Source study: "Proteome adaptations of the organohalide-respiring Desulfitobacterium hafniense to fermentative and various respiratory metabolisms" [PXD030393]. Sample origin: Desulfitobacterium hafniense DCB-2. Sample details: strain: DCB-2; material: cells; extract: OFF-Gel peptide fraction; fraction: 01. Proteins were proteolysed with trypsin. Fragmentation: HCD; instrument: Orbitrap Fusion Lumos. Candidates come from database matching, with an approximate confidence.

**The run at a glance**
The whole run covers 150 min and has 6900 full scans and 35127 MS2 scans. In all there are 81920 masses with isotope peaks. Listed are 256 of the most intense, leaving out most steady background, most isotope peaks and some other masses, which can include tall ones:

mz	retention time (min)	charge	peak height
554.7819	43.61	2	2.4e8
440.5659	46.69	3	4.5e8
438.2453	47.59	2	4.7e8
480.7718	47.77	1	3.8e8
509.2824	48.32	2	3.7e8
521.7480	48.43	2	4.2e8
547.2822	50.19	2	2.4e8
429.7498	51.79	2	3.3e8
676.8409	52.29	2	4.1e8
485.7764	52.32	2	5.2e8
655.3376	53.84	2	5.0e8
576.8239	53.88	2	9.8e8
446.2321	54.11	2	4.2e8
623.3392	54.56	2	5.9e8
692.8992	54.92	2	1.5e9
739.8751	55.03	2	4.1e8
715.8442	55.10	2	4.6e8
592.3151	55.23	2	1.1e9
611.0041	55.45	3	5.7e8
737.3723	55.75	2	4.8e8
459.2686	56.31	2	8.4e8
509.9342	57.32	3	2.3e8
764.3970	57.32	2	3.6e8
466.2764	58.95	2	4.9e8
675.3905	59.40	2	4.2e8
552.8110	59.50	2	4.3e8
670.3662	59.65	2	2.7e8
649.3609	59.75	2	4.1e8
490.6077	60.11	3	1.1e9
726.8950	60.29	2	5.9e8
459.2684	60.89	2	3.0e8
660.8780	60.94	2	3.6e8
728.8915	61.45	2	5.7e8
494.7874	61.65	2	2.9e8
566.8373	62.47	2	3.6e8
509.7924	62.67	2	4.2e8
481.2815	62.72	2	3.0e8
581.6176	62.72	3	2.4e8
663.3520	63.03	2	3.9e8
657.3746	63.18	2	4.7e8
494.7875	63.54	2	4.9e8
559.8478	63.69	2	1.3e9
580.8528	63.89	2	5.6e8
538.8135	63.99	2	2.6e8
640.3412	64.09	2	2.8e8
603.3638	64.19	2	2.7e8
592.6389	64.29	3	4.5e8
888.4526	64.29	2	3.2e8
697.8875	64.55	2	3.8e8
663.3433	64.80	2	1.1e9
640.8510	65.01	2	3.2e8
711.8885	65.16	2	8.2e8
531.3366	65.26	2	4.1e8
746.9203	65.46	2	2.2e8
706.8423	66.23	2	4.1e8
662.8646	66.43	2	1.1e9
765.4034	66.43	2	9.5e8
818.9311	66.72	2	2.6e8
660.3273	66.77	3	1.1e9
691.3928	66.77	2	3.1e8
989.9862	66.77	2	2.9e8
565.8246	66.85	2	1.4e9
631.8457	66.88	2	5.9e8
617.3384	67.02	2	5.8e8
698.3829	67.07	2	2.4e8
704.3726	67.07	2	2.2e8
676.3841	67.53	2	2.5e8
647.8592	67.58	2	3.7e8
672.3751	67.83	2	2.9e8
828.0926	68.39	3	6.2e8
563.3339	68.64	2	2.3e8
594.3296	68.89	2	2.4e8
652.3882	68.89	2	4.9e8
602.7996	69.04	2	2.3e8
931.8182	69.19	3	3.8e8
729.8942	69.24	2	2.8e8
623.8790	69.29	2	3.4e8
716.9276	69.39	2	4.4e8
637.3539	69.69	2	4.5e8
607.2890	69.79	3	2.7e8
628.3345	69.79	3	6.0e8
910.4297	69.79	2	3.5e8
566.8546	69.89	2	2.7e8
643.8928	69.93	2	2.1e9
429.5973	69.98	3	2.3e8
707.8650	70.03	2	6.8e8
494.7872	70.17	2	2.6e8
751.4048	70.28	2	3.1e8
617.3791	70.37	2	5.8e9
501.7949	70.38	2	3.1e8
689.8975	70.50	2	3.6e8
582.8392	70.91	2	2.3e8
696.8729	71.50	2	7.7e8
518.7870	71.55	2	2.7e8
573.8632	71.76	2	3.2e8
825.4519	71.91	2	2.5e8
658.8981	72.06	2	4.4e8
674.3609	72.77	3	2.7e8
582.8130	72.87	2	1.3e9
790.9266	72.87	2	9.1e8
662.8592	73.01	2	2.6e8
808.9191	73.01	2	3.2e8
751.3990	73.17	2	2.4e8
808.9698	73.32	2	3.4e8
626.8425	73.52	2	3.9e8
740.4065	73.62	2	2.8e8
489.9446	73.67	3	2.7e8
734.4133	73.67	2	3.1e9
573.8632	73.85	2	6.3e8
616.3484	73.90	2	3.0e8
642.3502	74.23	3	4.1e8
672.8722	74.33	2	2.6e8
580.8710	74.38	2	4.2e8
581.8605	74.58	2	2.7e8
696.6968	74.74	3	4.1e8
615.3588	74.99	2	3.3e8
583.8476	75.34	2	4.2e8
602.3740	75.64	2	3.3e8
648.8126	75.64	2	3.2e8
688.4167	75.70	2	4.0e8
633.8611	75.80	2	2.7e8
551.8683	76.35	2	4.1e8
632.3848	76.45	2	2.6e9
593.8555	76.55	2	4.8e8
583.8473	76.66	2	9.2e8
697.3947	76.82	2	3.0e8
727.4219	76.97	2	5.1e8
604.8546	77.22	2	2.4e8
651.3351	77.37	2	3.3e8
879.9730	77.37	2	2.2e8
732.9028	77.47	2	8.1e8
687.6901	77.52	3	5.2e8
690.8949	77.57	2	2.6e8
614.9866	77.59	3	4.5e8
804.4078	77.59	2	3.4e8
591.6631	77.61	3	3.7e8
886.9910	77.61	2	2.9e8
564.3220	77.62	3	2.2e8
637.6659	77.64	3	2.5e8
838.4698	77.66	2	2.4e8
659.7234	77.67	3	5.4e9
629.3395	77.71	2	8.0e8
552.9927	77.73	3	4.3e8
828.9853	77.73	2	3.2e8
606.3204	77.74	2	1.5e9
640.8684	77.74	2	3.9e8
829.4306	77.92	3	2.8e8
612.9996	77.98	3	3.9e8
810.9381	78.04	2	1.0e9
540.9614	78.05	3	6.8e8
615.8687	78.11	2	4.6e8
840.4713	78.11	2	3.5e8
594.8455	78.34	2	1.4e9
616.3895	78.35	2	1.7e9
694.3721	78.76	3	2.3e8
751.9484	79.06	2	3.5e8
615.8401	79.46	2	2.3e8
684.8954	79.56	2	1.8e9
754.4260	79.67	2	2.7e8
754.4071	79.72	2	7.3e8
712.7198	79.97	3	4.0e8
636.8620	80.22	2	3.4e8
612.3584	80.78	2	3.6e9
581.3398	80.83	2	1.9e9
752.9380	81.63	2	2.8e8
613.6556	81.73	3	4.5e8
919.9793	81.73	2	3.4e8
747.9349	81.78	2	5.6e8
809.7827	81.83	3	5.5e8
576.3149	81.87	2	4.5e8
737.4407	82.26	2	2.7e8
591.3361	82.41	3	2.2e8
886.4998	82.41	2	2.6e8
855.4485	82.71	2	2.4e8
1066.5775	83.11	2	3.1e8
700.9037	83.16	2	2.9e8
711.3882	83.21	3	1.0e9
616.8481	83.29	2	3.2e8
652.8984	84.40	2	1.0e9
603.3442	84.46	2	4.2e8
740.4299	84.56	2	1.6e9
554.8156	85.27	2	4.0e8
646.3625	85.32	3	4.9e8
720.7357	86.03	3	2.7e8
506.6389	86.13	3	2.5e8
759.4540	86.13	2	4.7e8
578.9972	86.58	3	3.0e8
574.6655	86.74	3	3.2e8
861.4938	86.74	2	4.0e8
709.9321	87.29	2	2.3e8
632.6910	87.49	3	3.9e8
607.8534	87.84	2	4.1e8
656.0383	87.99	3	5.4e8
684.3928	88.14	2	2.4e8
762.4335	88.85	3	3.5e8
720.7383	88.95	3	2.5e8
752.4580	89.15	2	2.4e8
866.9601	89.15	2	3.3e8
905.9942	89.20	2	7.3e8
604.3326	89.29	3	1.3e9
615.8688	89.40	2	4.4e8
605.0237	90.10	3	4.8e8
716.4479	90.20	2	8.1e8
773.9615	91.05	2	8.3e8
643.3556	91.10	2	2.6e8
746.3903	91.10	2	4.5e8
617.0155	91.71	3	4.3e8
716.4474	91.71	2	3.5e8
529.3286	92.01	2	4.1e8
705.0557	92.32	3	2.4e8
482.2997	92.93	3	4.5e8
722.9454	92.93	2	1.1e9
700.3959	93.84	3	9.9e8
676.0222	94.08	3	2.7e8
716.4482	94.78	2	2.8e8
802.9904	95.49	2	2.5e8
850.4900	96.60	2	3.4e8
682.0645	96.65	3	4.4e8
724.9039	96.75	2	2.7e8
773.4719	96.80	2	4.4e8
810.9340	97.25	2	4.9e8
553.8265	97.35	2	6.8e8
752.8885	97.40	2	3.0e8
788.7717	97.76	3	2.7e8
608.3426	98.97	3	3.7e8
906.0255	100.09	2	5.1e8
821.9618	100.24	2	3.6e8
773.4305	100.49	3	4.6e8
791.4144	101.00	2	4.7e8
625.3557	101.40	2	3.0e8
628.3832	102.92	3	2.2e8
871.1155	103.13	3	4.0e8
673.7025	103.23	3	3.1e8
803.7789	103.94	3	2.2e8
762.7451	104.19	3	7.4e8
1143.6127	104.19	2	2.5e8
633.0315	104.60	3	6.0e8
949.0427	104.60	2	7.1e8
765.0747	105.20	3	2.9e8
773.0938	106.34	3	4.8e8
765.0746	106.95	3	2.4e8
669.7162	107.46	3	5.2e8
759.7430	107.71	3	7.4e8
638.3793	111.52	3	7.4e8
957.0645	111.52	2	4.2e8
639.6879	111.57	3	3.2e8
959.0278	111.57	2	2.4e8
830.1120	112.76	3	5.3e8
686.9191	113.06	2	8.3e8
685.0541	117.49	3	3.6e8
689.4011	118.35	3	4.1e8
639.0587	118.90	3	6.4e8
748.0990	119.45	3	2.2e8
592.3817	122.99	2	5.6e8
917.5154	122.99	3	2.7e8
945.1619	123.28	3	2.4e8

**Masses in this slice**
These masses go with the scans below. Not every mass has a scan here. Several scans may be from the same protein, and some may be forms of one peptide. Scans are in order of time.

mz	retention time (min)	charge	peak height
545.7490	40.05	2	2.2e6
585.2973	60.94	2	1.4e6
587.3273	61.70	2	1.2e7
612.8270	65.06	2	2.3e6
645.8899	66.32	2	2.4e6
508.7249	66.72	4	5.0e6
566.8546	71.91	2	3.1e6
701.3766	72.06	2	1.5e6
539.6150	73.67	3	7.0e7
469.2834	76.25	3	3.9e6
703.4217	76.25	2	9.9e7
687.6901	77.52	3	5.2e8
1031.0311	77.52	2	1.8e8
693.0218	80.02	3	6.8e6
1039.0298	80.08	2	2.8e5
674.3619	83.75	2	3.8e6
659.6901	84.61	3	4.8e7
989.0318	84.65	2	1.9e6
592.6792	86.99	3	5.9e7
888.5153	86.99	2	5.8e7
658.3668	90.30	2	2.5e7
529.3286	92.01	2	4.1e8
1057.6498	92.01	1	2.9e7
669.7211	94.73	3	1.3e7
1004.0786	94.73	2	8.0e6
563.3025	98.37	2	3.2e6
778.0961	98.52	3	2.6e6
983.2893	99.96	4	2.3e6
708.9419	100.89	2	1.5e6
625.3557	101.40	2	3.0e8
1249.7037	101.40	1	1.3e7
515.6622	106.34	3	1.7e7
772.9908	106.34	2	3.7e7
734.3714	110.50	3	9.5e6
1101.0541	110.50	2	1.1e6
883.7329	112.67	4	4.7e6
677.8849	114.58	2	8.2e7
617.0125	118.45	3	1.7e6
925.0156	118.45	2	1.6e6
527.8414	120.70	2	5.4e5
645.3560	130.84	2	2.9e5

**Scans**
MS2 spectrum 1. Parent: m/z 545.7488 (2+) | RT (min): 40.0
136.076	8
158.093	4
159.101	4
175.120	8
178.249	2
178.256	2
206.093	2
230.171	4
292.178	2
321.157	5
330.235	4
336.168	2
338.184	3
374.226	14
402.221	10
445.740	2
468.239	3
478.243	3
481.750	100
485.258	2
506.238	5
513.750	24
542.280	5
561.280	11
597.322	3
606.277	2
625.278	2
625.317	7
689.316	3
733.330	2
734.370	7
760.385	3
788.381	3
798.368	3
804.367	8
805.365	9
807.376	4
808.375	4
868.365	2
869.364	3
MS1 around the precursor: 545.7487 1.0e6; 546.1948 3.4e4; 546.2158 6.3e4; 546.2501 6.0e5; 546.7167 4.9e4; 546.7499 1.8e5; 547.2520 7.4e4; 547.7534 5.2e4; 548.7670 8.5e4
ID: [+229.1629]-GDM[+15.9949]GM[+15.9949]YR
Reliability: very strong
From: Trigger factor 1 (tig1, Q24SJ8)
Fragment ions: parent-CH4SO^2 513.75, a2 374.23, b2 402.22, imm. Y 136.08, y1 175.12, b4-CH4SO 542.28, y2-NH3 321.16, tag ion 230.17, y1-NH3 158.09, y2 338.18, b5-CH4SO 689.32, y4-CH4SO 478.24, b4 606.28, y5-CH4SO 625.28, b3-CH4SO 485.26

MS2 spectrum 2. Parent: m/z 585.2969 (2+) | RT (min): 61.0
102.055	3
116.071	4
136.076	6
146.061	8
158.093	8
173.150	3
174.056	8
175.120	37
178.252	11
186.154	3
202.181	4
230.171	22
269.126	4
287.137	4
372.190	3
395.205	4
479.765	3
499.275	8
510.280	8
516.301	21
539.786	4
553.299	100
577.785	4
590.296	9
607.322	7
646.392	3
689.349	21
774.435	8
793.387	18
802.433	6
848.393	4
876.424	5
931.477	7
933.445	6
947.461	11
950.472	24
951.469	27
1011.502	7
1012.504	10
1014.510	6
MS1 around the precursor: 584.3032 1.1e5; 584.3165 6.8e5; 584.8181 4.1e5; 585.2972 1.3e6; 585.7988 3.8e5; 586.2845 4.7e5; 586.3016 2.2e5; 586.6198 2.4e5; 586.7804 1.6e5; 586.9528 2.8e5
ID: [+229.1629]-M[+15.9949]GEW[+3.9949]IER
Reliability: strong
From: Sulfite reductase, dissimilatory-type beta subunit (Dhaf_0253, B8G0Q2)
Fragment ions: parent-CH4SO^2 553.30, y1 175.12, tag ion 230.17, b4-CH4SO 689.35, y6 793.39, y4-NH3 590.30, b3-CH4SO 499.28, y1-NH3 158.09, y4 607.32, b6-CH4SO 931.48, b5-CH4SO 802.43, y2-NH3 287.14, imm. E 102.06

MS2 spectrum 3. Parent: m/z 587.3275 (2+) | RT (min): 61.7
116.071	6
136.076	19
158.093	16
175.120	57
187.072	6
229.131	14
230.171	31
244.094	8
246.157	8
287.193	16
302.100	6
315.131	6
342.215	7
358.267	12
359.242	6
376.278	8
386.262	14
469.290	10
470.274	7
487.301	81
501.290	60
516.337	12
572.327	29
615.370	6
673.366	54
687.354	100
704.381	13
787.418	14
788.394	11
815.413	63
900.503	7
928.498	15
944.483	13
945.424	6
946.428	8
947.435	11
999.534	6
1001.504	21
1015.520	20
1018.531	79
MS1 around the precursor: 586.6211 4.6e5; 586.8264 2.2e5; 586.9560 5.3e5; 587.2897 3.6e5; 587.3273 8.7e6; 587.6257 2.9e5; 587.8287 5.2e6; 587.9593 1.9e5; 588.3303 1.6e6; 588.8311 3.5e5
ID: [+229.1629]-GVDADQLAR
Reliability: very strong
From: Sodium/sulphate symporter (Dhaf_3735, B8FRJ1)
Fragment ions: b5 687.35, y4 487.30, b6 815.41, b3 501.29, y1 175.12, y6 673.37, tag ion 230.17, b4 572.33, y1-NH3 158.09, b1 287.19, b7 928.50, y2-NH3 229.13, b2 386.26, a6 787.42, a2 358.27, y7 788.39, y4-H2O 469.29, internal-DQ 244.09, y2 246.16, a7 900.50, y4-NH3 470.27, y3-NH3 342.22, b8 999.53, y3 359.24, internal-DA 187.07, internal-DAD 302.10, internal-ADQ 315.13

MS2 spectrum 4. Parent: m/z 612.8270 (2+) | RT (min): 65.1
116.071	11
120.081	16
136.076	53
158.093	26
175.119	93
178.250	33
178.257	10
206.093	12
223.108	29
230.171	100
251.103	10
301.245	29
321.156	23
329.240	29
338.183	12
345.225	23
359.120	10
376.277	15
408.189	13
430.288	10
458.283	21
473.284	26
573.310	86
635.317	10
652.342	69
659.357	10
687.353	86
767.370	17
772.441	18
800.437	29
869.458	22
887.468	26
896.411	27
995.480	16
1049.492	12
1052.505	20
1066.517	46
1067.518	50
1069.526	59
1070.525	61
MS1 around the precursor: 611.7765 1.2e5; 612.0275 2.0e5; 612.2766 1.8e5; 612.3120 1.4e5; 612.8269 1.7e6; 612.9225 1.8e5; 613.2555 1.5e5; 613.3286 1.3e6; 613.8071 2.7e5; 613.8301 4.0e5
ID: [+229.1629]-VEDNLSYR
Reliability: very strong
From: histidine kinase (Dhaf_1253, B8G195)
Fragment ions: tag ion 230.17, y1 175.12, b4 687.35, b3 573.31, y5 652.34, imm. Y 136.08, internal-SY-CO 223.11, b1 329.24, a1 301.25, b5 800.44, y7 896.41, b6 887.47, y1-NH3 158.09, y2-NH3 321.16, b6-H2O 869.46, b2 458.28, a5 772.44, y6 767.37, y3-NH3 408.19, y2 338.18, y5-NH3 635.32, a4 659.36, internal-EDN 359.12, a2 430.29, internal-SY 251.10

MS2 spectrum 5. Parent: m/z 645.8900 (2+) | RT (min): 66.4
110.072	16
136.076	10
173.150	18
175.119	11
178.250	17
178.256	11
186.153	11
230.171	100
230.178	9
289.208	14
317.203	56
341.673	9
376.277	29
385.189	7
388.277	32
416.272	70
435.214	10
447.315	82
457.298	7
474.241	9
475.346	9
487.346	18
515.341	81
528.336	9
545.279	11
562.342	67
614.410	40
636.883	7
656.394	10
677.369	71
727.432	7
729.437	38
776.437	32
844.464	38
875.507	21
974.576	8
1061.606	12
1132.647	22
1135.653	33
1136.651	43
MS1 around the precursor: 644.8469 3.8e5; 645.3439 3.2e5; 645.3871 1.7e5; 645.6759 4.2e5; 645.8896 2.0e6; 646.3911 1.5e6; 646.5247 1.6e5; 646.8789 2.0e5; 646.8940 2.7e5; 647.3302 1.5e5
ID: [+229.1629]-SVVVN[+0.9840]DAK[+229.1629]
Reliability: very strong
From: Sulfite reductase, dissimilatory-type beta subunit (Dhaf_0253, B8G0Q2)
Fragment ions: tag ion 230.17, y2 447.32, b3 515.34, y4 677.37, b2 416.27, y3 562.34, b1 317.20, b4 614.41, b5 729.44, b6 844.46, y5 776.44, a2 388.28, y1 376.28, y6 875.51, a3 487.35, a1 289.21, y7 974.58, parent-H2O^2 636.88

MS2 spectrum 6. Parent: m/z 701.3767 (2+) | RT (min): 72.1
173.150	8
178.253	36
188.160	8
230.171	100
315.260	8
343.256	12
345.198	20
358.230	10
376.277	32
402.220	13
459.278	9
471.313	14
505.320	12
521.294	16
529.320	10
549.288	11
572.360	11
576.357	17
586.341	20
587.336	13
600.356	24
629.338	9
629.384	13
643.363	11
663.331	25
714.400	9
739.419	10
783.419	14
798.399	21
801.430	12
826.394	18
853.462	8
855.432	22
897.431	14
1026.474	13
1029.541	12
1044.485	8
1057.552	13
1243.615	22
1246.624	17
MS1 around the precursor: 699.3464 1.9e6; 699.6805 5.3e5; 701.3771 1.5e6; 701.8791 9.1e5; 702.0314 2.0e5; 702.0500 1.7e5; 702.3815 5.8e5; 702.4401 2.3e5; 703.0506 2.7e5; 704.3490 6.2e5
ID: [+229.1629]-DGFNYAEK[+229.1629]
Reliability: very strong
From: histidine kinase (Dhaf_1253, B8G195)
Fragment ions: tag ion 230.17, y1 376.28, b4 663.33, a5 798.40, b1 345.20, b5 826.39, y3 576.36, a3 521.29, b6 897.43, b7 1026.47, b2 402.22, y7 1057.55, y2 505.32, b3 549.29, y4 739.42, y5 853.46

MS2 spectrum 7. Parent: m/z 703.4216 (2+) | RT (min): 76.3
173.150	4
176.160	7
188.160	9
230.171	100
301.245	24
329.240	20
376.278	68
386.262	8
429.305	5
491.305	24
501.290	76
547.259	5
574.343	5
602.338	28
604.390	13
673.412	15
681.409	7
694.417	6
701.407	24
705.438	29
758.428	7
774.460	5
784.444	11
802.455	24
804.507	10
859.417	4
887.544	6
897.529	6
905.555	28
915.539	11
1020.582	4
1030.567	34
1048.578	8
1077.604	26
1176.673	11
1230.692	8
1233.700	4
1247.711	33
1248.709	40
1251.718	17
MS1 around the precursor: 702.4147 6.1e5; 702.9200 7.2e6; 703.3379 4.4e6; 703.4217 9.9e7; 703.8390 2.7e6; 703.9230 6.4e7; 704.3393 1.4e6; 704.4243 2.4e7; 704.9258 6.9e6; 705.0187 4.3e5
ID: [+229.1629]-VGDTVTIDK[+229.1629]
Reliability: very strong
From: Large ribosomal subunit protein bL21 (rplU, B8FUS3)
Fragment ions: tag ion 230.17, b3 501.29, y1 376.28, b8 1030.57, y4 705.44, y6 905.56, b4 602.34, y8 1077.60, b6 802.46, a1 301.25, y2 491.31, b5 701.41, b1 329.24, a5 673.41, y3 604.39, b6-H2O 784.44, b7 915.54, y5 804.51, b2 386.26, b7-H2O 897.53, y6-H2O 887.54, parent-H2O^2 694.42, a4 574.34, a6 774.46, y7 1020.58

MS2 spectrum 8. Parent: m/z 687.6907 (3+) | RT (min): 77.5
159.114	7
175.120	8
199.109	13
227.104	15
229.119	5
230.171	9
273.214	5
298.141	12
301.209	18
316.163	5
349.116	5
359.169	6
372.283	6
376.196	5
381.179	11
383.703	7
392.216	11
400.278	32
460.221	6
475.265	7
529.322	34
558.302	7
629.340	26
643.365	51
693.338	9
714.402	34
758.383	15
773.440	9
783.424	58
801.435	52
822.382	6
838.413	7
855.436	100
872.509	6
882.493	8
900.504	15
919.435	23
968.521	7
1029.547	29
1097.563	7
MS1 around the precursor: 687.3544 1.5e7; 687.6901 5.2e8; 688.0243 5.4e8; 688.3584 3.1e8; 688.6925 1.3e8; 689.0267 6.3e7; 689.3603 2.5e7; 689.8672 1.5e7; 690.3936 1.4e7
ID: [+229.1629]-AVENASVEIPEAM[+15.9949]VNSR
Reliability: very strong
From: Trigger factor 1 (tig1, Q24SJ8)
Fragment ions: y8-CH4SO 855.44, b6-H2O 783.42, b6 801.44, b4 643.37, b3 529.32, b5 714.40, b2 400.28, b8 1029.55, y6-CH4SO 629.34, y8 919.44, b1 301.21, internal-PE 227.10, y7-CH4SO 758.38, b7 900.50, internal-PE-CO 199.11, internal-PEA 298.14, tag ion 230.17, y6 693.34, a6 773.44, b7-H2O 882.49, y1 175.12, y4 475.27, y9-CH4SO 968.52, y10-CH4SO 1097.56, y5-CH4SO 558.30, y7 822.38, y8^2 460.22, a2 372.28, y3-NH3 359.17, a7 872.51, internal-VE 229.12, a1 273.21, y3 376.20

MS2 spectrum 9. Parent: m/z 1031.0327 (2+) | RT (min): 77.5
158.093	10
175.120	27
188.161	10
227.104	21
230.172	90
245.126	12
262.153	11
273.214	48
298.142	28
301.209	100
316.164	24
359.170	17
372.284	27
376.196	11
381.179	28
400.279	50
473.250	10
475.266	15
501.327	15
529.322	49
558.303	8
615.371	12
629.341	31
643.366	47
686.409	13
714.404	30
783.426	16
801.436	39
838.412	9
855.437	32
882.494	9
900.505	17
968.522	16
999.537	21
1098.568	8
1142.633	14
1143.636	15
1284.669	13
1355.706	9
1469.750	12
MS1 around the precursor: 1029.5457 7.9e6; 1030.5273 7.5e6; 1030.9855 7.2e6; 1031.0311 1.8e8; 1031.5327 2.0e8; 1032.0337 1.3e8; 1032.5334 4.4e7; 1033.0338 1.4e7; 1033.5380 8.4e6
The same neutral mass as scan 8, in a different charge state and at about the same time. Shared peaks include that scan's b3, b4, b5, b6, b7, y1, y3 and y4.
ID: [+229.1629]-AVENASVEIPEAM[+15.9949]VNSR
Reliability: very strong
From: Trigger factor 1 (tig1, Q24SJ8)
Fragment ions: b1 301.21, tag ion 230.17, b2 400.28, b3 529.32, a1 273.21, b4 643.37, b6 801.44, y8-CH4SO 855.44, y6-CH4SO 629.34, b5 714.40, internal-PEA 298.14, y1 175.12, a2 372.28, internal-PE 227.10, b7 900.51, y3-NH3 359.17, y9-CH4SO 968.52, b6-H2O 783.43, b9 isotope 1143.64, a3 501.33, y4 475.27, b9 1142.63, a5 686.41, a4 615.37, y2-NH3 245.13, y2 262.15, y3 376.20, y1-NH3 158.09, b7-H2O 882.49, y5-CH4SO 558.30

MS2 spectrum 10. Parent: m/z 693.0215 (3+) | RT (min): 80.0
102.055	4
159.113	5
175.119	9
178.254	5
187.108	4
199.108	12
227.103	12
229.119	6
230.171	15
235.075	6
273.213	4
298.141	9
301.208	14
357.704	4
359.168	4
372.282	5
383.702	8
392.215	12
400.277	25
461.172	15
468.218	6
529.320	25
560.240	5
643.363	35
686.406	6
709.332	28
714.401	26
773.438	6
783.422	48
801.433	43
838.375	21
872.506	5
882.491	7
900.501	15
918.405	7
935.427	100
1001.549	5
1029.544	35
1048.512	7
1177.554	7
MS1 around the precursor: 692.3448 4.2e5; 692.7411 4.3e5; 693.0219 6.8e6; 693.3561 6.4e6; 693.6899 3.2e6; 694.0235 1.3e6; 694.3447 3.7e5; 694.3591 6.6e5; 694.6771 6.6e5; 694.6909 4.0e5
Compared with scan 9, this peptide measures about 15.99 Da heavier. The peaks in common include that scan's b1, b2, b3, b4, b5, b6, b7 and y1.
ID: [+229.1629]-AVENASVEIPEAM[+31.9898]VNSR
Reliability: strong
From: Trigger factor 1 (tig1, Q24SJ8)
Fragment ions: y8 935.43, b6-H2O 783.42, b6 801.43, b8 1029.54, b4 643.36, y6 709.33, b5 714.40, b2 400.28, b3 529.32, y7 838.38, internal-PEAM[+31.9898] 461.17, b7 900.50, tag ion 230.17, b1 301.21, internal-PE 227.10, internal-PE-CO 199.11, internal-PEA 298.14, y1 175.12, y9 1048.51, y10 1177.55, y8-NH3 918.41, b7-H2O 882.49, a6 773.44, internal-AM[+31.9898] 235.08, y8^2 468.22, a5 686.41, internal-VE 229.12, a8 1001.55, a7 872.51, internal-SV-CO 159.11, a2 372.28, internal-PEAM[+31.9898]V 560.24, y3-NH3 359.17, imm. E 102.06, internal-SV 187.11, a1 273.21

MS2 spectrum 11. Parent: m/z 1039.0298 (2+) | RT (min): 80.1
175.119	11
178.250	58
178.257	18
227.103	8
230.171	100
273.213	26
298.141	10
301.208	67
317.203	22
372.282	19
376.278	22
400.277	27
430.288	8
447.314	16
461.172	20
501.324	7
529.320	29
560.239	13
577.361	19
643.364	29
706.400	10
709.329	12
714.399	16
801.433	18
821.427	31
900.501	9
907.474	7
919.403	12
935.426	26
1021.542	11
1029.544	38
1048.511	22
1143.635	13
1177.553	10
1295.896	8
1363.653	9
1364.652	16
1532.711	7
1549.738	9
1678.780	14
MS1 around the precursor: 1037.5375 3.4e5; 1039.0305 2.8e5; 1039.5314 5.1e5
Same neutral mass as scan 10, at another charge and at about the same time. Recurring here: scan 10's b6, b7, b8, y1, y6, y8, y9 and y10.
ID: [+229.1629]-AVENASVEIPEAM[+31.9898]VNSR
Reliability: strong
From: Trigger factor 1 (tig1, Q24SJ8)
Fragment ions: tag ion 230.17, b1 301.21, b8 1029.54, b3 529.32, b4 643.36, b2 400.28, y8 935.43, a1 273.21, y9 1048.51, internal-PEAM[+31.9898] 461.17, a2 372.28, b6 801.43, b5 714.40, internal-PEAM[+31.9898]V 560.24, y6 709.33, y1 175.12, y10 1177.55, internal-PEA 298.14, b7 900.50, y12 1363.65, internal-PE 227.10, a3 501.32

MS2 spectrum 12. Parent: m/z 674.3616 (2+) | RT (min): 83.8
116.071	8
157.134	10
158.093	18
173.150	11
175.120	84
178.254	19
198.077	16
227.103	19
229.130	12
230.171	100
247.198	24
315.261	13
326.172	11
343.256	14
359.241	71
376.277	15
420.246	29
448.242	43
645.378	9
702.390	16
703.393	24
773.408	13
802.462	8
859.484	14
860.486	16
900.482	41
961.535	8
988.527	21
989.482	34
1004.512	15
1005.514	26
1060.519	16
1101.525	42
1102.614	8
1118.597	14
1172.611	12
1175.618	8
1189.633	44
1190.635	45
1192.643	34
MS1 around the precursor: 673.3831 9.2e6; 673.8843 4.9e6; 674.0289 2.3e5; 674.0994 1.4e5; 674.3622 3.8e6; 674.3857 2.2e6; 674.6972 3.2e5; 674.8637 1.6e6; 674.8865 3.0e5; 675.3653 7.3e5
ID: [+229.1629]-W[+31.9898]PEVTDAIR
Reliability: strong
From: Sulfite reductase, dissimilatory-type beta subunit (Dhaf_0253, B8G0Q2)
Fragment ions: tag ion 230.17, y1 175.12, y3 359.24, b1 448.24, y8 900.48, b6 989.48, a1 420.25, y1-NH3 158.09, b7 1060.52, b4 773.41, internal-PEV 326.17

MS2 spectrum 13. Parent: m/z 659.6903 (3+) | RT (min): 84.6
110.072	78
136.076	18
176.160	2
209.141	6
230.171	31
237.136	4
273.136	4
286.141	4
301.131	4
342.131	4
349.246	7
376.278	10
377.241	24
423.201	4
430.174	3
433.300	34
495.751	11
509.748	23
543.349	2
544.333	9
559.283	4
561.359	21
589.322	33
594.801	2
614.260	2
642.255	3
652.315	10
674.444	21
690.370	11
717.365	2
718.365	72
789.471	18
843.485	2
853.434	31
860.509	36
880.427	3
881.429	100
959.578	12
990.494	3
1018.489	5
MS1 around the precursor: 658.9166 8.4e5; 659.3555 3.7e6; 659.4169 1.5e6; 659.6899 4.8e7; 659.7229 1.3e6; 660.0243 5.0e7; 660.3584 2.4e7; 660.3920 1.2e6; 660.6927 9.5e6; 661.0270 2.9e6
ID: [+229.1629]-FPDEYHVADLQGK[+229.1629]
Reliability: very strong
From: Trigger factor 1 (tig1, Q24SJ8)
Fragment ions: b5 881.43, imm. H 110.07, b4 718.37, y6 860.51, y2 433.30, b3 589.32, a5 853.43, tag ion 230.17, b1 377.24, b6^2 509.75, y3 561.36, y4 674.44, imm. Y 136.08, y5 789.47, y7 959.58, a4 690.37, y1 376.28, b9^2 652.32, y3-NH3 544.33, a1 349.25, internal-HV-CO 209.14, b6 1018.49, internal-YH 301.13, internal-PDE 342.13, internal-HV 237.14, b7^2 559.28, internal-VAD 286.14, internal-HVAD 423.20, internal-YH-CO 273.14, internal-EYH 430.17, a6 990.49, internal-PDEYH 642.26, y6-NH3 843.49, b8^2 594.80, y3-H2O 543.35

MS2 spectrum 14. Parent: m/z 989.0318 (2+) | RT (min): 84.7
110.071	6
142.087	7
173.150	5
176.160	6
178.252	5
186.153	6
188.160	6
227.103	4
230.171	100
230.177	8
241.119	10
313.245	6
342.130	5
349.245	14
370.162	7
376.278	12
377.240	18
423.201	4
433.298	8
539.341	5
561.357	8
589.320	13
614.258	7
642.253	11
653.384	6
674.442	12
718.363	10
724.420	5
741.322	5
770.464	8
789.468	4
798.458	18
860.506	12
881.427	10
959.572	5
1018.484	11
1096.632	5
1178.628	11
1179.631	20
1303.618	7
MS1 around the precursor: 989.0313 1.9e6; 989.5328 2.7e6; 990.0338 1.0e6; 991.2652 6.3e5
Same neutral mass as scan 13, in a different charge state and at about the same time. Shared peaks include scan 13's b6, y1, y2, y3, y4, y5, y6 and y7.
ID: [+229.1629]-FPDEYHVADLQGK[+229.1629]
Reliability: very strong
From: Trigger factor 1 (tig1, Q24SJ8)
Fragment ions: tag ion 230.17, b1 377.24, a1 349.25, b3 589.32, y6 860.51, y1 376.28, y4 674.44, internal-PDEYH 642.25, b6 1018.48, b5 881.43, b4 718.36, y2 433.30, y3 561.36, b9 1303.62, imm. H 110.07, y8 1096.63, internal-PDE 342.13, internal-PDEYHV 741.32, y7 959.57, y5 789.47, internal-HVAD 423.20

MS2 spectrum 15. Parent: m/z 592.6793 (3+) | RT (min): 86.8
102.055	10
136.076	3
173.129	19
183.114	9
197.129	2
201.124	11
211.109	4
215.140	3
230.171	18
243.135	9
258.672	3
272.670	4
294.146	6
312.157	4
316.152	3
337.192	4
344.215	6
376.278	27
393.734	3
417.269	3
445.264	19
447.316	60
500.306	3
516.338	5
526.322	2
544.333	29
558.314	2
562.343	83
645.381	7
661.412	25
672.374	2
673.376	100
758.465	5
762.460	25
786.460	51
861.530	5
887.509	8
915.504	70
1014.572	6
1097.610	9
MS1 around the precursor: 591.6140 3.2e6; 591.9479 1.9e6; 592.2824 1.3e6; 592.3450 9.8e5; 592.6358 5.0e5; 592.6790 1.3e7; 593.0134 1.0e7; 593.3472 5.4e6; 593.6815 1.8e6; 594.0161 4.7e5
ID: [+229.1629]-NTVELEVTVDAK[+229.1629]
Reliability: very strong
From: Trigger factor 1 (tig1, Q24SJ8)
Fragment ions: b4 673.38, y3 562.34, b6 915.50, y2 447.32, b5 786.46, b3 544.33, y1 376.28, y5 762.46, y4 661.41, b2 445.26, internal-TV-CO 173.13, tag ion 230.17, internal-TV 201.12, imm. E 102.06, internal-EL 243.14, b8-H2O 1097.61, internal-TV-H2O 183.11, a6 887.51, a4 645.38, b7 1014.57, b1 344.22, a5 758.47, y6 861.53, a3 516.34, y3-H2O^2 272.67, internal-TVD 316.15, internal-EL-CO 215.14, a2 417.27, b3-H2O 526.32

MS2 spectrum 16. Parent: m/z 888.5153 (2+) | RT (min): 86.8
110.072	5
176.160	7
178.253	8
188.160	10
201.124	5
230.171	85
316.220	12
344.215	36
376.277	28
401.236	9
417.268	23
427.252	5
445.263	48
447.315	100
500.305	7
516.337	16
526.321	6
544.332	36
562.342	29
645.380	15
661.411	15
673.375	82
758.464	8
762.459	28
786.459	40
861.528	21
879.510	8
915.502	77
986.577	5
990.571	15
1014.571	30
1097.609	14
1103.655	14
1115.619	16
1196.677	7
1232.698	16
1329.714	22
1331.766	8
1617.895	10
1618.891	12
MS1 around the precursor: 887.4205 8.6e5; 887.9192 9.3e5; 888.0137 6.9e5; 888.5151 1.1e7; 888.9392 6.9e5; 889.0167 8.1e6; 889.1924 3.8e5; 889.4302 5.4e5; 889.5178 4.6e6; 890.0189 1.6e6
Same neutral mass as scan 15, in a different charge state and at about the same time. Recurring here: that scan's b6, b7, y1, y2, y3, y4, y5 and y6.
ID: [+229.1629]-NTVELEVTVDAK[+229.1629]
Reliability: very strong
From: Trigger factor 1 (tig1, Q24SJ8)
Fragment ions: y2 447.32, tag ion 230.17, b4 673.38, b6 915.50, b2 445.26, b5 786.46, b1 344.22, b3 544.33, b7 1014.57, y3 562.34, y5 762.46, y1 376.28, a2 417.27, b10 1329.71, y6 861.53, y9 1232.70, a3 516.34, b8 1115.62, y7 990.57, y4 661.41, a4 645.38, y8 1103.66, b8-H2O 1097.61, a1 316.22, parent-H2O^2 879.51, a5 758.46, y10 1331.77, b9-H2O 1196.68, b3-H2O 526.32, a7 986.58, b2-H2O 427.25, internal-TV 201.12

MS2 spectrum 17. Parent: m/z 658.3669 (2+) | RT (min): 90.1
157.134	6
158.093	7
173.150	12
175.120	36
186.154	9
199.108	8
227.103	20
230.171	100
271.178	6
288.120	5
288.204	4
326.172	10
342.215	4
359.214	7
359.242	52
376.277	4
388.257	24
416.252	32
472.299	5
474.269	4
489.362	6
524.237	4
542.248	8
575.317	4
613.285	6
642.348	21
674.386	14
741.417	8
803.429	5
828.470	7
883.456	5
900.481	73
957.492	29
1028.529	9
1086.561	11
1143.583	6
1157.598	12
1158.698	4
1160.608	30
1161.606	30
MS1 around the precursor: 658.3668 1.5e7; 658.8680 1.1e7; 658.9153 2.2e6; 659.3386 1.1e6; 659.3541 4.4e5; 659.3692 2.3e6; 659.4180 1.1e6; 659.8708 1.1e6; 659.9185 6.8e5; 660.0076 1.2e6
Relative to scan 12, this peptide measures about 31.99 Da lighter. The peaks in common include that scan's y1, y3 and y8. Moved by the same mass: that scan's b1 to 416.25, b4 to 741.42, b6 to 957.49, b7 to 1028.53.
ID: [+229.1629]-WPEVTDAIR
Reliability: very strong
From: Sulfite reductase, dissimilatory-type beta subunit (Dhaf_0253, B8G0Q2)
Fragment ions: tag ion 230.17, y8 900.48, y3 359.24, y1 175.12, b1 416.25, b6 957.49, a1 388.26, b3 642.35, internal-PE 227.10, y6 674.39, internal-PEV 326.17, b7 1028.53, internal-PEVTD 542.25, b4 741.42, internal-PE-CO 199.11, y1-NH3 158.09, internal-PEVTDA 613.29, y2-NH3 271.18, internal-TDA 288.12, y7 803.43, y8-NH3 883.46, y5 575.32, y3-NH3 342.22, y4 474.27, y2 288.20

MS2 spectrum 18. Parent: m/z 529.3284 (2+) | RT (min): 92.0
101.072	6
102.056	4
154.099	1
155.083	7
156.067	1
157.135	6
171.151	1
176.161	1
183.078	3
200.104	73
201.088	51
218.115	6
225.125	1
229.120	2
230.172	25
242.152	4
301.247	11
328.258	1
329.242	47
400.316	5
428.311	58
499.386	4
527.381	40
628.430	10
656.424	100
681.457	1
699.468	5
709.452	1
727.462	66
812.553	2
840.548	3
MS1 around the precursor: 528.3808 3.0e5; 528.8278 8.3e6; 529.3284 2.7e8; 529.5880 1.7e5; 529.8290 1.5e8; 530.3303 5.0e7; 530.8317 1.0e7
ID: [+229.1629]-VVVEAIQA
Reliability: very strong
From: Large ribosomal subunit protein bL21 (rplU, B8FUS3)
Fragment ions: b4 656.42, y2-H2O 200.10, b5 727.46, b2 428.31, y2-NH3 201.09, b1 329.24, b3 527.38, tag ion 230.17, a1 301.25, a4 628.43, imm. Q 101.07, y2 218.12, a5 699.47, a2 400.32, internal-IQ 242.15, a3 499.39, imm. E 102.06, b6 840.55, a6 812.55, internal-VE 229.12, b5-H2O 709.45

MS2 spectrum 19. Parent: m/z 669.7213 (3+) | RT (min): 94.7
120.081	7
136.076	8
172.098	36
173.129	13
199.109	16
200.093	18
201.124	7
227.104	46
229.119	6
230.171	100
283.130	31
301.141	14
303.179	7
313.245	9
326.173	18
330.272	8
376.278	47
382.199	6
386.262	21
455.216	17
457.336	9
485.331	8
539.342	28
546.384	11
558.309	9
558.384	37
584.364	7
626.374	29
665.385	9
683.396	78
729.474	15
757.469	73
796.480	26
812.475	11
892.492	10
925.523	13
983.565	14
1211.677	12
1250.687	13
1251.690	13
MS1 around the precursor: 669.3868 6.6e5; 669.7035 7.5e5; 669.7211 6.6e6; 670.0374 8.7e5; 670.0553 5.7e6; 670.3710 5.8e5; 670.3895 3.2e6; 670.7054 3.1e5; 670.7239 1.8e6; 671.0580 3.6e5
ID: [+229.1629]-VTVK[+100.0160]PEVELGSYK[+229.1629]
Reliability: strong
From: Trigger factor 1 (tig1, Q24SJ8)
Fragment ions: tag ion 230.17, y4 683.40, b4 757.47, y1 376.28, internal-PE 227.10, y3 626.37, y2 539.34, y5 796.48, internal-K[+100.0160]P 326.17, internal-K[+100.0160]PE 455.22, internal-PE-CO 199.11, a4 729.47, b6 983.57, y6 925.52, y9 isotope 1251.69, y9 1250.69, internal-TV-CO 173.13, b8 1211.68, y4-H2O 665.39, imm. Y 136.08, internal-TV 201.12, internal-EV 229.12

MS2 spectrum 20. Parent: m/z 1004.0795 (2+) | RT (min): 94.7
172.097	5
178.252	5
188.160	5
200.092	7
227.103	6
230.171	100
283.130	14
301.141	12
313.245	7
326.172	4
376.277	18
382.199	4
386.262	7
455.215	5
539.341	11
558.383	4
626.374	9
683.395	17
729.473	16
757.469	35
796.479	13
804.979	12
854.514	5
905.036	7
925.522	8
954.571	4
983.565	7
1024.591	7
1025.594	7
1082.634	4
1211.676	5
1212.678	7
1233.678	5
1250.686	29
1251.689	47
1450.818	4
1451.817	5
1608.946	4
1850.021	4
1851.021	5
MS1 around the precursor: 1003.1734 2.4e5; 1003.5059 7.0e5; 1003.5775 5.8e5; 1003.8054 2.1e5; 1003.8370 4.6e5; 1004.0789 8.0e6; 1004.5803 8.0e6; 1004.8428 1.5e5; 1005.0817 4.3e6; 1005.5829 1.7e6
The same neutral mass as scan 19, at another charge and at about the same time. Shared peaks include that scan's b8, y1, y2, y3, y4, y5, y6 and y9.
ID: [+229.1629]-VTVK[+100.0160]PEVELGSYK[+229.1629]
Reliability: strong
From: Trigger factor 1 (tig1, Q24SJ8)
Fragment ions: tag ion 230.17, b4 757.47, y9 1250.69, y1 376.28, y4 683.40, a4 729.47, y5 796.48, y2 539.34, y3 626.37, y6 925.52, y7 isotope 1025.59, y7 1024.59, b8 isotope 1212.68, b6 983.57, internal-K[+100.0160]PE 455.22, b8 1211.68, b5 854.51, internal-PEV 326.17, b7 1082.63

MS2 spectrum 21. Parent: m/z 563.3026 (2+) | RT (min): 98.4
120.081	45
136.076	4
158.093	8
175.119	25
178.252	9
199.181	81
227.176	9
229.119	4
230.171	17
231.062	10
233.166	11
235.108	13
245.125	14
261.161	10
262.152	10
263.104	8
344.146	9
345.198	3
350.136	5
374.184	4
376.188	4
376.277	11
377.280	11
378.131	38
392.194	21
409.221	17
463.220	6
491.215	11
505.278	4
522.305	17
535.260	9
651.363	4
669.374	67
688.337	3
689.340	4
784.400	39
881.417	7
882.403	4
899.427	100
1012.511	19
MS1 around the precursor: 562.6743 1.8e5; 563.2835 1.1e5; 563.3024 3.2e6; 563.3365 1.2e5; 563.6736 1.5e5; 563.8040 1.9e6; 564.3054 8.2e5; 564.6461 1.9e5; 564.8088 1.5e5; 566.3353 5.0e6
ID: LIDDFIFSR
Reliability: very strong
From: Sulfite reductase, dissimilatory-type beta subunit (Dhaf_0253, B8G0Q2)
Fragment ions: y7 899.43, a2 199.18, y5 669.37, imm. F 120.08, y6 784.40, internal-DDF 378.13, y1 175.12, y3-NH3 392.19, y8 1012.51, y3 409.22, y4 522.31, y2-NH3 245.13, internal-FS 235.11, internal-FI-CO 233.17, internal-IDDF 491.22, y2 262.15, internal-FI 261.16, internal-DD 231.06, internal-IDD 344.15, b2 227.18, internal-DF 263.10, y1-NH3 158.09, y7-H2O 881.42, internal-ID 229.12, internal-DFI 376.19, y7-NH3 882.40, y5-H2O 651.36, y4-NH3 505.28

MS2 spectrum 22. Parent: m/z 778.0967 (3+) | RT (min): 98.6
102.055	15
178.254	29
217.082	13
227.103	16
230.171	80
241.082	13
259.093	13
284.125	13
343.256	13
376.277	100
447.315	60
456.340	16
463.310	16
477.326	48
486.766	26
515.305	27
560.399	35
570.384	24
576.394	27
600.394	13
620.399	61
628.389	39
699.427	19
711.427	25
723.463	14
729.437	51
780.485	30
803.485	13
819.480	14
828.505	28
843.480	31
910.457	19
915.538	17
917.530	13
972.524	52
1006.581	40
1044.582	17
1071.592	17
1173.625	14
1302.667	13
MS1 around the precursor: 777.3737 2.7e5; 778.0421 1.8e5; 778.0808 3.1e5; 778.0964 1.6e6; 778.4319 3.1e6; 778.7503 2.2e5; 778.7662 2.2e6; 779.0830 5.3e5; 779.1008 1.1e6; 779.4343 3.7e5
ID: [+229.1629]-VEGITVSEEELNNELAK[+229.1629]
Reliability: very strong
From: Trigger factor 1 (tig1, Q24SJ8)
Fragment ions: y1 376.28, tag ion 230.17, y2 447.32, b5 729.44, b4 628.39, y3 560.40, b6 828.51, b3 515.31, b5-H2O 711.43, b8 1044.58, b7 915.54, imm. E 102.06, b9 1173.63, y6 917.53, internal-EE 259.09, a4 600.39, b10 1302.67, internal-EE-H2O 241.08, internal-SE 217.08, y5 803.49

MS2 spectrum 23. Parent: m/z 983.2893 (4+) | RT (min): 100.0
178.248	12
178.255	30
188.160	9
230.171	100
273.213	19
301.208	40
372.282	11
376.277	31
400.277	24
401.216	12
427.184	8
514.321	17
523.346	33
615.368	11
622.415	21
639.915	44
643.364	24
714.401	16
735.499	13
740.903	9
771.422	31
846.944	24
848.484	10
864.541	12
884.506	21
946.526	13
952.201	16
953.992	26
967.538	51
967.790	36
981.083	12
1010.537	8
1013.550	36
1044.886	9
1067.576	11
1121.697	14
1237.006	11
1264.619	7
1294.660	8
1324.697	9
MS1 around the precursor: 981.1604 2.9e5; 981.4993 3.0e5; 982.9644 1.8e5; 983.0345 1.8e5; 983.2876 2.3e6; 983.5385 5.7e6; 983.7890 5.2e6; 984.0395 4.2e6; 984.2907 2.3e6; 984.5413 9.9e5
ID: [+229.1629]-AVNEAGIEPVDRPDVDLIQM[+15.9949]EDGK[+229.1629]ELVFK[+229.1629]
Reliability: very strong
From: Trigger factor 1 (tig1, Q24SJ8)
Fragment ions: tag ion 230.17, y7^2 639.92, b1 301.21, b8 1013.55, y2 523.35, y1 376.28, b6 771.42, b16^2 953.99, b2 400.28, b4 643.36, b14^2 846.94, y3 622.42, b7 884.51, a1 273.21, b3 514.32, b5 714.40, y4 735.50, y5 864.54, a2 372.28, a4 615.37, b12^2 740.90, b11 1324.70, b17^2 1010.54, internal-PDVD 427.18

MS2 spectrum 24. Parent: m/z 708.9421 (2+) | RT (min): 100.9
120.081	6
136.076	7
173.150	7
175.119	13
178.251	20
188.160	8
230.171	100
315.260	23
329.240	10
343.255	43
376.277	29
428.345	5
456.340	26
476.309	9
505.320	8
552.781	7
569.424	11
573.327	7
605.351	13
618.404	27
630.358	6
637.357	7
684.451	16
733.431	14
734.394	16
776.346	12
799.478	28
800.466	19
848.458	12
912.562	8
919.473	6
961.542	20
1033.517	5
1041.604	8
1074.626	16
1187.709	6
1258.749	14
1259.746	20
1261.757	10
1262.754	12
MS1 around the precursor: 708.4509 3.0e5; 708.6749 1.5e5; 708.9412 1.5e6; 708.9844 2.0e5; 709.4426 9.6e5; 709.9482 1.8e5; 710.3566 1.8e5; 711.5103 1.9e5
ID: [+229.1629]-LIIDDLEK[+229.1629]
Reliability: very strong
From: Cation diffusion facilitator family transporter (Dhaf_2381, B8FTH6)
Fragment ions: tag ion 230.17, b1 343.26, y1 376.28, b5 799.48, y3 618.40, b2 456.34, a1 315.26, y6 961.54, b4 684.45, y7 1074.63, y4 733.43, y5 848.46, b3 569.42, y2 505.32, b7 1041.60, b6 912.56, a2 428.35

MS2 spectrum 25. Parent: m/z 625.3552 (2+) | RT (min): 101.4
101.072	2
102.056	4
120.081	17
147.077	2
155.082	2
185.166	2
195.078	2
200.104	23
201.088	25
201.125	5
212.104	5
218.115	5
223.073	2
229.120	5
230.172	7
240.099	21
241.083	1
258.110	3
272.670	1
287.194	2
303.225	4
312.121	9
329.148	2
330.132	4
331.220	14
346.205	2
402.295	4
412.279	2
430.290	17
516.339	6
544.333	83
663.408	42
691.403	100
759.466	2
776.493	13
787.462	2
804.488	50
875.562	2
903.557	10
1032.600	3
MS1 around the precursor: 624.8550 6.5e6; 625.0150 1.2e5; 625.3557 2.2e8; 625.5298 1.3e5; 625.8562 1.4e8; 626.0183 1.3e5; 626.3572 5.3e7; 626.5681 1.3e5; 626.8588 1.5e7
ID: [+229.1629]-TVNFLVEQA
Reliability: very strong
From: Trigger factor 1 (tig1, Q24SJ8)
Fragment ions: b4 691.40, b3 544.33, b5 804.49, a4 663.41, y2-NH3 201.09, y2-H2O 200.10, internal-EQ-H2O 240.10, imm. F 120.08, b2 430.29, b1 331.22, a5 776.49, b6 903.56, tag ion 230.17, a3 516.34, internal-VE 229.12, y2 218.12, internal-VE-CO 201.13, a2 402.30, a1 303.23, imm. E 102.06, y3-NH3 330.13, b7 1032.60, internal-EQ 258.11, a6 875.56, imm. Q 101.07, b5-NH3 787.46, y3-H2O 329.15, b2-H2O 412.28

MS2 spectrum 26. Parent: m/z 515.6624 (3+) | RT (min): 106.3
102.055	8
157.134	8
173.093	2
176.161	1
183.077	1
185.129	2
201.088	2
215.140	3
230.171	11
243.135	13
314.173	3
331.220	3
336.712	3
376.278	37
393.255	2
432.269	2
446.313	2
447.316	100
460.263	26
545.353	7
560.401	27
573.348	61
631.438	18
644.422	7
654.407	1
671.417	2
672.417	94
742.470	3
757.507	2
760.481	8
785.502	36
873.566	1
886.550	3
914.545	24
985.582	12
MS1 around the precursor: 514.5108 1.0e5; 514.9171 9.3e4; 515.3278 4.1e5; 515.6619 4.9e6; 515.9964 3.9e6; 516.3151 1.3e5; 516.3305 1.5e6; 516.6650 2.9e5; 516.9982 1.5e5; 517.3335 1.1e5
ID: [+229.1629]-TELVLEAIAK[+229.1629]
Reliability: very strong
From: Trigger factor 1 (tig1, Q24SJ8)
Fragment ions: y2 447.32, b4 672.42, b3 573.35, y1 376.28, b5 785.50, y3 560.40, b2 460.26, b6 914.55, y4 631.44, internal-EL 243.14, b7 985.58, tag ion 230.17, imm. E 102.06, y5 760.48, internal-AI-CO 157.13, a3 545.35, a4 644.42, internal-EL-CO 215.14, b1 331.22, y5-H2O 742.47, a6 886.55, internal-LEA 314.17, internal-AI 185.13, a2 432.27, internal-EA-CO 173.09, internal-EA 201.09, a5 757.51, y6 873.57, b4-H2O 654.41, internal-EA-H2O 183.08

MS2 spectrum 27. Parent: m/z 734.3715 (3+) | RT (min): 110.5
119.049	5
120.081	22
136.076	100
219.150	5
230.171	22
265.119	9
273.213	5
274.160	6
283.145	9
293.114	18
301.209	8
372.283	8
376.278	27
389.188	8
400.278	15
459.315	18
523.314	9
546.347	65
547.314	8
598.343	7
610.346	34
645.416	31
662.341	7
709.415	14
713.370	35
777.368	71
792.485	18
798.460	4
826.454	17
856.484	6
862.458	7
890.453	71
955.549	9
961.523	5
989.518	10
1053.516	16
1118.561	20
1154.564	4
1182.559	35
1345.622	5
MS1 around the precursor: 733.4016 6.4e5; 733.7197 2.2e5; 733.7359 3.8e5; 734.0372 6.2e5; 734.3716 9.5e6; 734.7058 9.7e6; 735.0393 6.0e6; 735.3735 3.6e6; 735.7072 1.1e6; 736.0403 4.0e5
ID: [+229.1629]-AVM[+15.9949]DDLYEYFVSM[+15.9949]K[+229.1629]
Reliability: very strong
From: Sulfite reductase, dissimilatory-type beta subunit (Dhaf_0253, B8G0Q2)
Fragment ions: imm. Y 136.08, b6 890.45, b5 777.37, y3-CH4SO 546.35, b5-CH4SO 713.37, b8 1182.56, y3 610.35, y4-CH4SO 645.42, y1 376.28, imm. F 120.08, tag ion 230.17, b8-CH4SO 1118.56, y2-CH4SO 459.32, y5-CH4SO 792.49, internal-YE 293.11, b6-CH4SO 826.45, b7 1053.52, b2 400.28, y4 709.42, b7-CH4SO 989.52, y2 523.31, y6-CH4SO 955.55, internal-YE-CO 265.12, b3 547.31, b1 301.21, a2 372.28, b4 662.34, a6 862.46, b4-CH4SO 598.34, y5 856.48, a1 273.21, b9 1345.62, a8 1154.56

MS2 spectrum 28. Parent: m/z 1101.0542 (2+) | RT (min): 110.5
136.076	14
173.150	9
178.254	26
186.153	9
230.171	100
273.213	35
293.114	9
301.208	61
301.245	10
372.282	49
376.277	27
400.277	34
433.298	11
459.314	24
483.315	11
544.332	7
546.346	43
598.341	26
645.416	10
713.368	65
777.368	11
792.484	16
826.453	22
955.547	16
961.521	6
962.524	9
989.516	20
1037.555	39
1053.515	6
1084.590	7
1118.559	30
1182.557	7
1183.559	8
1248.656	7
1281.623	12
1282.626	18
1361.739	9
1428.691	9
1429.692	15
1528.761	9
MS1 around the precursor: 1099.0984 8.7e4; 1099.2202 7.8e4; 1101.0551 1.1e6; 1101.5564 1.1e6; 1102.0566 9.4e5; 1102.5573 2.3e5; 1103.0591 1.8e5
The same neutral mass as scan 27, in a different charge state and at about the same time. The peaks in common include that scan's b1, b2, b5, b7, b8 and y1.
ID: [+229.1629]-AVM[+15.9949]DDLYEYFVSM[+15.9949]K[+229.1629]
Reliability: strong
From: Sulfite reductase, dissimilatory-type beta subunit (Dhaf_0253, B8G0Q2)
Fragment ions: tag ion 230.17, b5-CH4SO 713.37, b1 301.21, a2 372.28, y3-CH4SO 546.35, a1 273.21, b2 400.28, b8-CH4SO 1118.56, y1 376.28, b4-CH4SO 598.34, y2-CH4SO 459.31, b6-CH4SO 826.45, b7-CH4SO 989.52, b9-CH4SO isotope 1282.63, y6-CH4SO 955.55, y5-CH4SO 792.48, b10-CH4SO isotope 1429.69, imm. Y 136.08, b9-CH4SO 1281.62, b3-CH4SO 483.32, b5 777.37, y4-CH4SO 645.42, b10-CH4SO 1428.69, b8 isotope 1183.56, y7-CH4SO 1084.59, b8 1182.56, b7 1053.52

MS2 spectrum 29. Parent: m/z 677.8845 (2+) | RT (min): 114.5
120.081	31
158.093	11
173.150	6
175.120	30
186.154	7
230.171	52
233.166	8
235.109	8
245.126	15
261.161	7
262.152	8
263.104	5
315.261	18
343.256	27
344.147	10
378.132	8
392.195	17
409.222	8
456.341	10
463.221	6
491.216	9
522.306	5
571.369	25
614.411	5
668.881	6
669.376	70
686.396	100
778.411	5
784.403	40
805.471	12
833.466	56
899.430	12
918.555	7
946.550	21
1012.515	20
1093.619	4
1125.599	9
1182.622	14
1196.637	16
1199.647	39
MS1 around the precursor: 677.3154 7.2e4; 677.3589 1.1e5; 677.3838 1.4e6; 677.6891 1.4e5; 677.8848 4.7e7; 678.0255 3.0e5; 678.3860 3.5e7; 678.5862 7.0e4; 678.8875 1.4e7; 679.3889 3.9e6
Relative to scan 21, this peptide measures about 229.16 Da heavier. Shared peaks include scan 21's y1, y2, y3, y4, y5, y6, y7 and y8. Shifted by that mass: scan 21's b2 to 456.34.
ID: [+229.1629]-LIDDFIFSR
Reliability: very strong
From: Sulfite reductase, dissimilatory-type beta subunit (Dhaf_0253, B8G0Q2)
Fragment ions: b4 686.40, y5 669.38, b5 833.47, tag ion 230.17, y6 784.40, imm. F 120.08, y1 175.12, b1 343.26, b3 571.37, b6 946.55, y8 1012.52, a1 315.26, y3-NH3 392.20, y2-NH3 245.13, a5 805.47, y7 899.43, y1-NH3 158.09, internal-IDD 344.15, b2 456.34, internal-IDDF 491.22, internal-FS 235.11, internal-DDF 378.13, y3 409.22, y2 262.15, internal-FI-CO 233.17, a6 918.56, internal-FI 261.16, parent-H2O^2 668.88, y4 522.31, internal-DF 263.10, b7 1093.62

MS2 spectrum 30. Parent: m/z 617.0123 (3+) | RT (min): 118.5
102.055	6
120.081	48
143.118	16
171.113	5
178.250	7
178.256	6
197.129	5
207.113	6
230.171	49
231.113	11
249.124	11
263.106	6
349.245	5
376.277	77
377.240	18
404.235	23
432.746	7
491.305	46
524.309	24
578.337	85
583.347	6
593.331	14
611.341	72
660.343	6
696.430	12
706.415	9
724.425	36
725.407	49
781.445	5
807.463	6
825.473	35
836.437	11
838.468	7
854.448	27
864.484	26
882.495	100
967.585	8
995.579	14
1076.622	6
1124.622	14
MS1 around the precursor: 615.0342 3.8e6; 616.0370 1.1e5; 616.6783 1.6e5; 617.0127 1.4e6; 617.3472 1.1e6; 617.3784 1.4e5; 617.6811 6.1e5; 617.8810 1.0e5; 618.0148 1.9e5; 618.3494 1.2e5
ID: [+229.1629]-FFSLTGIEFSDK[+229.1629]
Reliability: very strong
From: Sulfite reductase, dissimilatory-type beta subunit (Dhaf_0253, B8G0Q2)
Fragment ions: b6 882.50, y3 578.34, y1 376.28, b3 611.34, y4 725.41, tag ion 230.17, imm. F 120.08, y2 491.31, b4 724.43, b5 825.47, y5 854.45, b6-H2O 864.48, b2 524.31, b1 377.24, internal-GI-CO 143.12, b8 1124.62, b3-H2O 593.33, b7 995.58, a4 696.43, y5-H2O 836.44, b4-H2O 706.42, a7 967.59, a3 583.35, imm. E 102.06, b5-H2O 807.46, internal-GI 171.11, a1 349.25

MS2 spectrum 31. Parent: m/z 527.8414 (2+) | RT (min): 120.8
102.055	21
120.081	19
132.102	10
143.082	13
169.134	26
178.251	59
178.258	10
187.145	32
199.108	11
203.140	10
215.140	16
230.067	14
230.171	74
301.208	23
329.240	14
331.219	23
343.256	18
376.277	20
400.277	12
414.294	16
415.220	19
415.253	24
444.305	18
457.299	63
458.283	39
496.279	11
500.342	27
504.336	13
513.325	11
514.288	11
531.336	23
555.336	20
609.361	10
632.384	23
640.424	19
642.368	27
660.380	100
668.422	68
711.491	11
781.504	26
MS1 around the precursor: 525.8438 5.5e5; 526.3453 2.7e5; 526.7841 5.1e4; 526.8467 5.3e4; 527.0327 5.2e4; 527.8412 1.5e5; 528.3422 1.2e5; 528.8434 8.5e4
ID: [+229.1629]-VEPLIAAL
Reliability: very strong
From: Sulfite reductase, dissimilatory-type beta subunit (Dhaf_0253, B8G0Q2)
Fragment ions: tag ion 230.17, b4 668.42, b2 458.28, y5 500.34, b5 781.50, imm. E 102.06, b3 555.34, a4 640.42, b1 329.24, y2 203.14, y1 132.10

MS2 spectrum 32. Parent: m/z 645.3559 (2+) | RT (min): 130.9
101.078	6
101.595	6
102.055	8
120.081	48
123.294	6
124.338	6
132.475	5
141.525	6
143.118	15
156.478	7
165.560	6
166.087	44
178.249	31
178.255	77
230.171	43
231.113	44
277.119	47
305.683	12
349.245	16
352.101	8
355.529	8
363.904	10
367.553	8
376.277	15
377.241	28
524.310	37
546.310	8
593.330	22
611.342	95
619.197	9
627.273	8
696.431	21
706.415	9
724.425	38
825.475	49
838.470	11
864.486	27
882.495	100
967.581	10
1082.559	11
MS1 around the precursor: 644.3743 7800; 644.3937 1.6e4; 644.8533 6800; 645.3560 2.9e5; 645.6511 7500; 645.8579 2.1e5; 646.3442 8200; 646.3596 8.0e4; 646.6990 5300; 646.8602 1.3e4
Against scan 30, the neutral mass is about 559.32 Da lighter. The peaks in common include that scan's b1, b2, b3, b4, b5 and b6. Shifted by that mass: that scan's y4 to 166.09 (y1 here).
ID: [+229.1629]-FFSLTGIEF
Reliability: very strong
From: Sulfite reductase, dissimilatory-type beta subunit (Dhaf_0253, B8G0Q2)
Fragment ions: b6 882.50, b3 611.34, b5 825.48, imm. F 120.08, y2-H2O 277.12, y1 166.09, tag ion 230.17, b4 724.43, b2 524.31, b1 377.24, b6-H2O 864.49, b3-H2O 593.33, a4 696.43, a1 349.25, b4-H2O 706.42, imm. E 102.06

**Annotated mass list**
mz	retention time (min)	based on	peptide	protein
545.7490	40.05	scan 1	[+229.1629]-GDM[+15.9949]GM[+15.9949]YR	tig1
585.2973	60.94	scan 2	[+229.1629]-M[+15.9949]GEW[+3.9949]IER	Sulfite reductase, dissimilatory-type beta subunit (B8G0Q2)
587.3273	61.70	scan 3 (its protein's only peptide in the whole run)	[+229.1629]-GVDADQLAR	Sodium/sulphate symporter (B8FRJ1) (rests on one peptide)
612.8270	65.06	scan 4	[+229.1629]-VEDNLSYR	histidine kinase (B8G195)
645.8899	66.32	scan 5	[+229.1629]-SVVVN[+0.9840]DAK[+229.1629]	Sulfite reductase, dissimilatory-type beta subunit (B8G0Q2)
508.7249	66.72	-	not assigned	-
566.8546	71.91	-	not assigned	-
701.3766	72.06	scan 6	[+229.1629]-DGFNYAEK[+229.1629]	histidine kinase (B8G195)
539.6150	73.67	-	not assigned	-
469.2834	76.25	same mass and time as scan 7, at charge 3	[+229.1629]-VGDTVTIDK[+229.1629]	rplU
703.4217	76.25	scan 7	[+229.1629]-VGDTVTIDK[+229.1629]	rplU
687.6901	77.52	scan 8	[+229.1629]-AVENASVEIPEAM[+15.9949]VNSR	tig1
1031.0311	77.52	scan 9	[+229.1629]-AVENASVEIPEAM[+15.9949]VNSR	tig1
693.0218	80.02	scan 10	[+229.1629]-AVENASVEIPEAM[+31.9898]VNSR	tig1
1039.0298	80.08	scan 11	[+229.1629]-AVENASVEIPEAM[+31.9898]VNSR	tig1
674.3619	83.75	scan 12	[+229.1629]-W[+31.9898]PEVTDAIR	Sulfite reductase, dissimilatory-type beta subunit (B8G0Q2)
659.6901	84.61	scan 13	[+229.1629]-FPDEYHVADLQGK[+229.1629]	tig1
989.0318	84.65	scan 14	[+229.1629]-FPDEYHVADLQGK[+229.1629]	tig1
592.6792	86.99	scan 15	[+229.1629]-NTVELEVTVDAK[+229.1629]	tig1
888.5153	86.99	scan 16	[+229.1629]-NTVELEVTVDAK[+229.1629]	tig1
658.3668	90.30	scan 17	[+229.1629]-WPEVTDAIR	Sulfite reductase, dissimilatory-type beta subunit (B8G0Q2)
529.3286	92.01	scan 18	[+229.1629]-VVVEAIQA	rplU
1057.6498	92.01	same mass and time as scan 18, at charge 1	[+229.1629]-VVVEAIQA	rplU
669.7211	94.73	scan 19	[+229.1629]-VTVK[+100.0160]PEVELGSYK[+229.1629]	tig1
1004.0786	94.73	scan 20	[+229.1629]-VTVK[+100.0160]PEVELGSYK[+229.1629]	tig1
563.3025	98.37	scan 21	LIDDFIFSR	Sulfite reductase, dissimilatory-type beta subunit (B8G0Q2)
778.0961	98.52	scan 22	[+229.1629]-VEGITVSEEELNNELAK[+229.1629]	tig1
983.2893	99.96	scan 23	[+229.1629]-AVNEAGIEPVDRPDVDLIQM[+15.9949]EDGK[+229.1629]ELVFK[+229.1629]	tig1
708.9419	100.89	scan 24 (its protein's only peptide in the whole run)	[+229.1629]-LIIDDLEK[+229.1629]	Cation diffusion facilitator family transporter (B8FTH6) (rests on one peptide)
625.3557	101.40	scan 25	[+229.1629]-TVNFLVEQA	tig1
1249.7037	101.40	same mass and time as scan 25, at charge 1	[+229.1629]-TVNFLVEQA	tig1
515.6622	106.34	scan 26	[+229.1629]-TELVLEAIAK[+229.1629]	tig1
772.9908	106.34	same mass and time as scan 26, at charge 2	[+229.1629]-TELVLEAIAK[+229.1629]	tig1
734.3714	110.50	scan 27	[+229.1629]-AVM[+15.9949]DDLYEYFVSM[+15.9949]K[+229.1629]	Sulfite reductase, dissimilatory-type beta subunit (B8G0Q2)
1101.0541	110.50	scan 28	[+229.1629]-AVM[+15.9949]DDLYEYFVSM[+15.9949]K[+229.1629]	Sulfite reductase, dissimilatory-type beta subunit (B8G0Q2)
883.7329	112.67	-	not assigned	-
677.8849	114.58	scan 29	[+229.1629]-LIDDFIFSR	Sulfite reductase, dissimilatory-type beta subunit (B8G0Q2)
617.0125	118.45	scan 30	[+229.1629]-FFSLTGIEFSDK[+229.1629]	Sulfite reductase, dissimilatory-type beta subunit (B8G0Q2)
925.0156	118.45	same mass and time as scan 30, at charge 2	[+229.1629]-FFSLTGIEFSDK[+229.1629]	Sulfite reductase, dissimilatory-type beta subunit (B8G0Q2)
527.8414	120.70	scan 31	[+229.1629]-VEPLIAAL	Sulfite reductase, dissimilatory-type beta subunit (B8G0Q2)
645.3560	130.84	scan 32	[+229.1629]-FFSLTGIEF	Sulfite reductase, dissimilatory-type beta subunit (B8G0Q2)

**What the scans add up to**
- Scans 1, 8, 9, 10, 11, 13, 14, 15, 16, 19, 20, 22, 23, 25 and 26: 9 peptides of Trigger factor 1 (tig1, Q24SJ8). These scans cover residues 11-22, 79-107, 110-122, 219-231, 295-311, 358-384, 404-410 and 418-426 of its 426 residues.
- Scans 2, 5, 12, 17, 21, 27, 28, 29, 30, 31 and 32: 8 peptides of Sulfite reductase, dissimilatory-type beta subunit (Dhaf_0253, B8G0Q2). These scans cover residues 96-103, 142-155, 222-229, 285-293, 309-315 and 321-341 of its 352 residues.
- Scans 4 and 6: 2 peptides of histidine kinase (Dhaf_1253, B8G195). These scans cover residues 125-132 and 221-228 of its 638 residues.
- Scans 7 and 18: 2 peptides of Large ribosomal subunit protein bL21 (rplU, B8FUS3). These scans cover residues 29-37 and 96-103 of its 103 residues.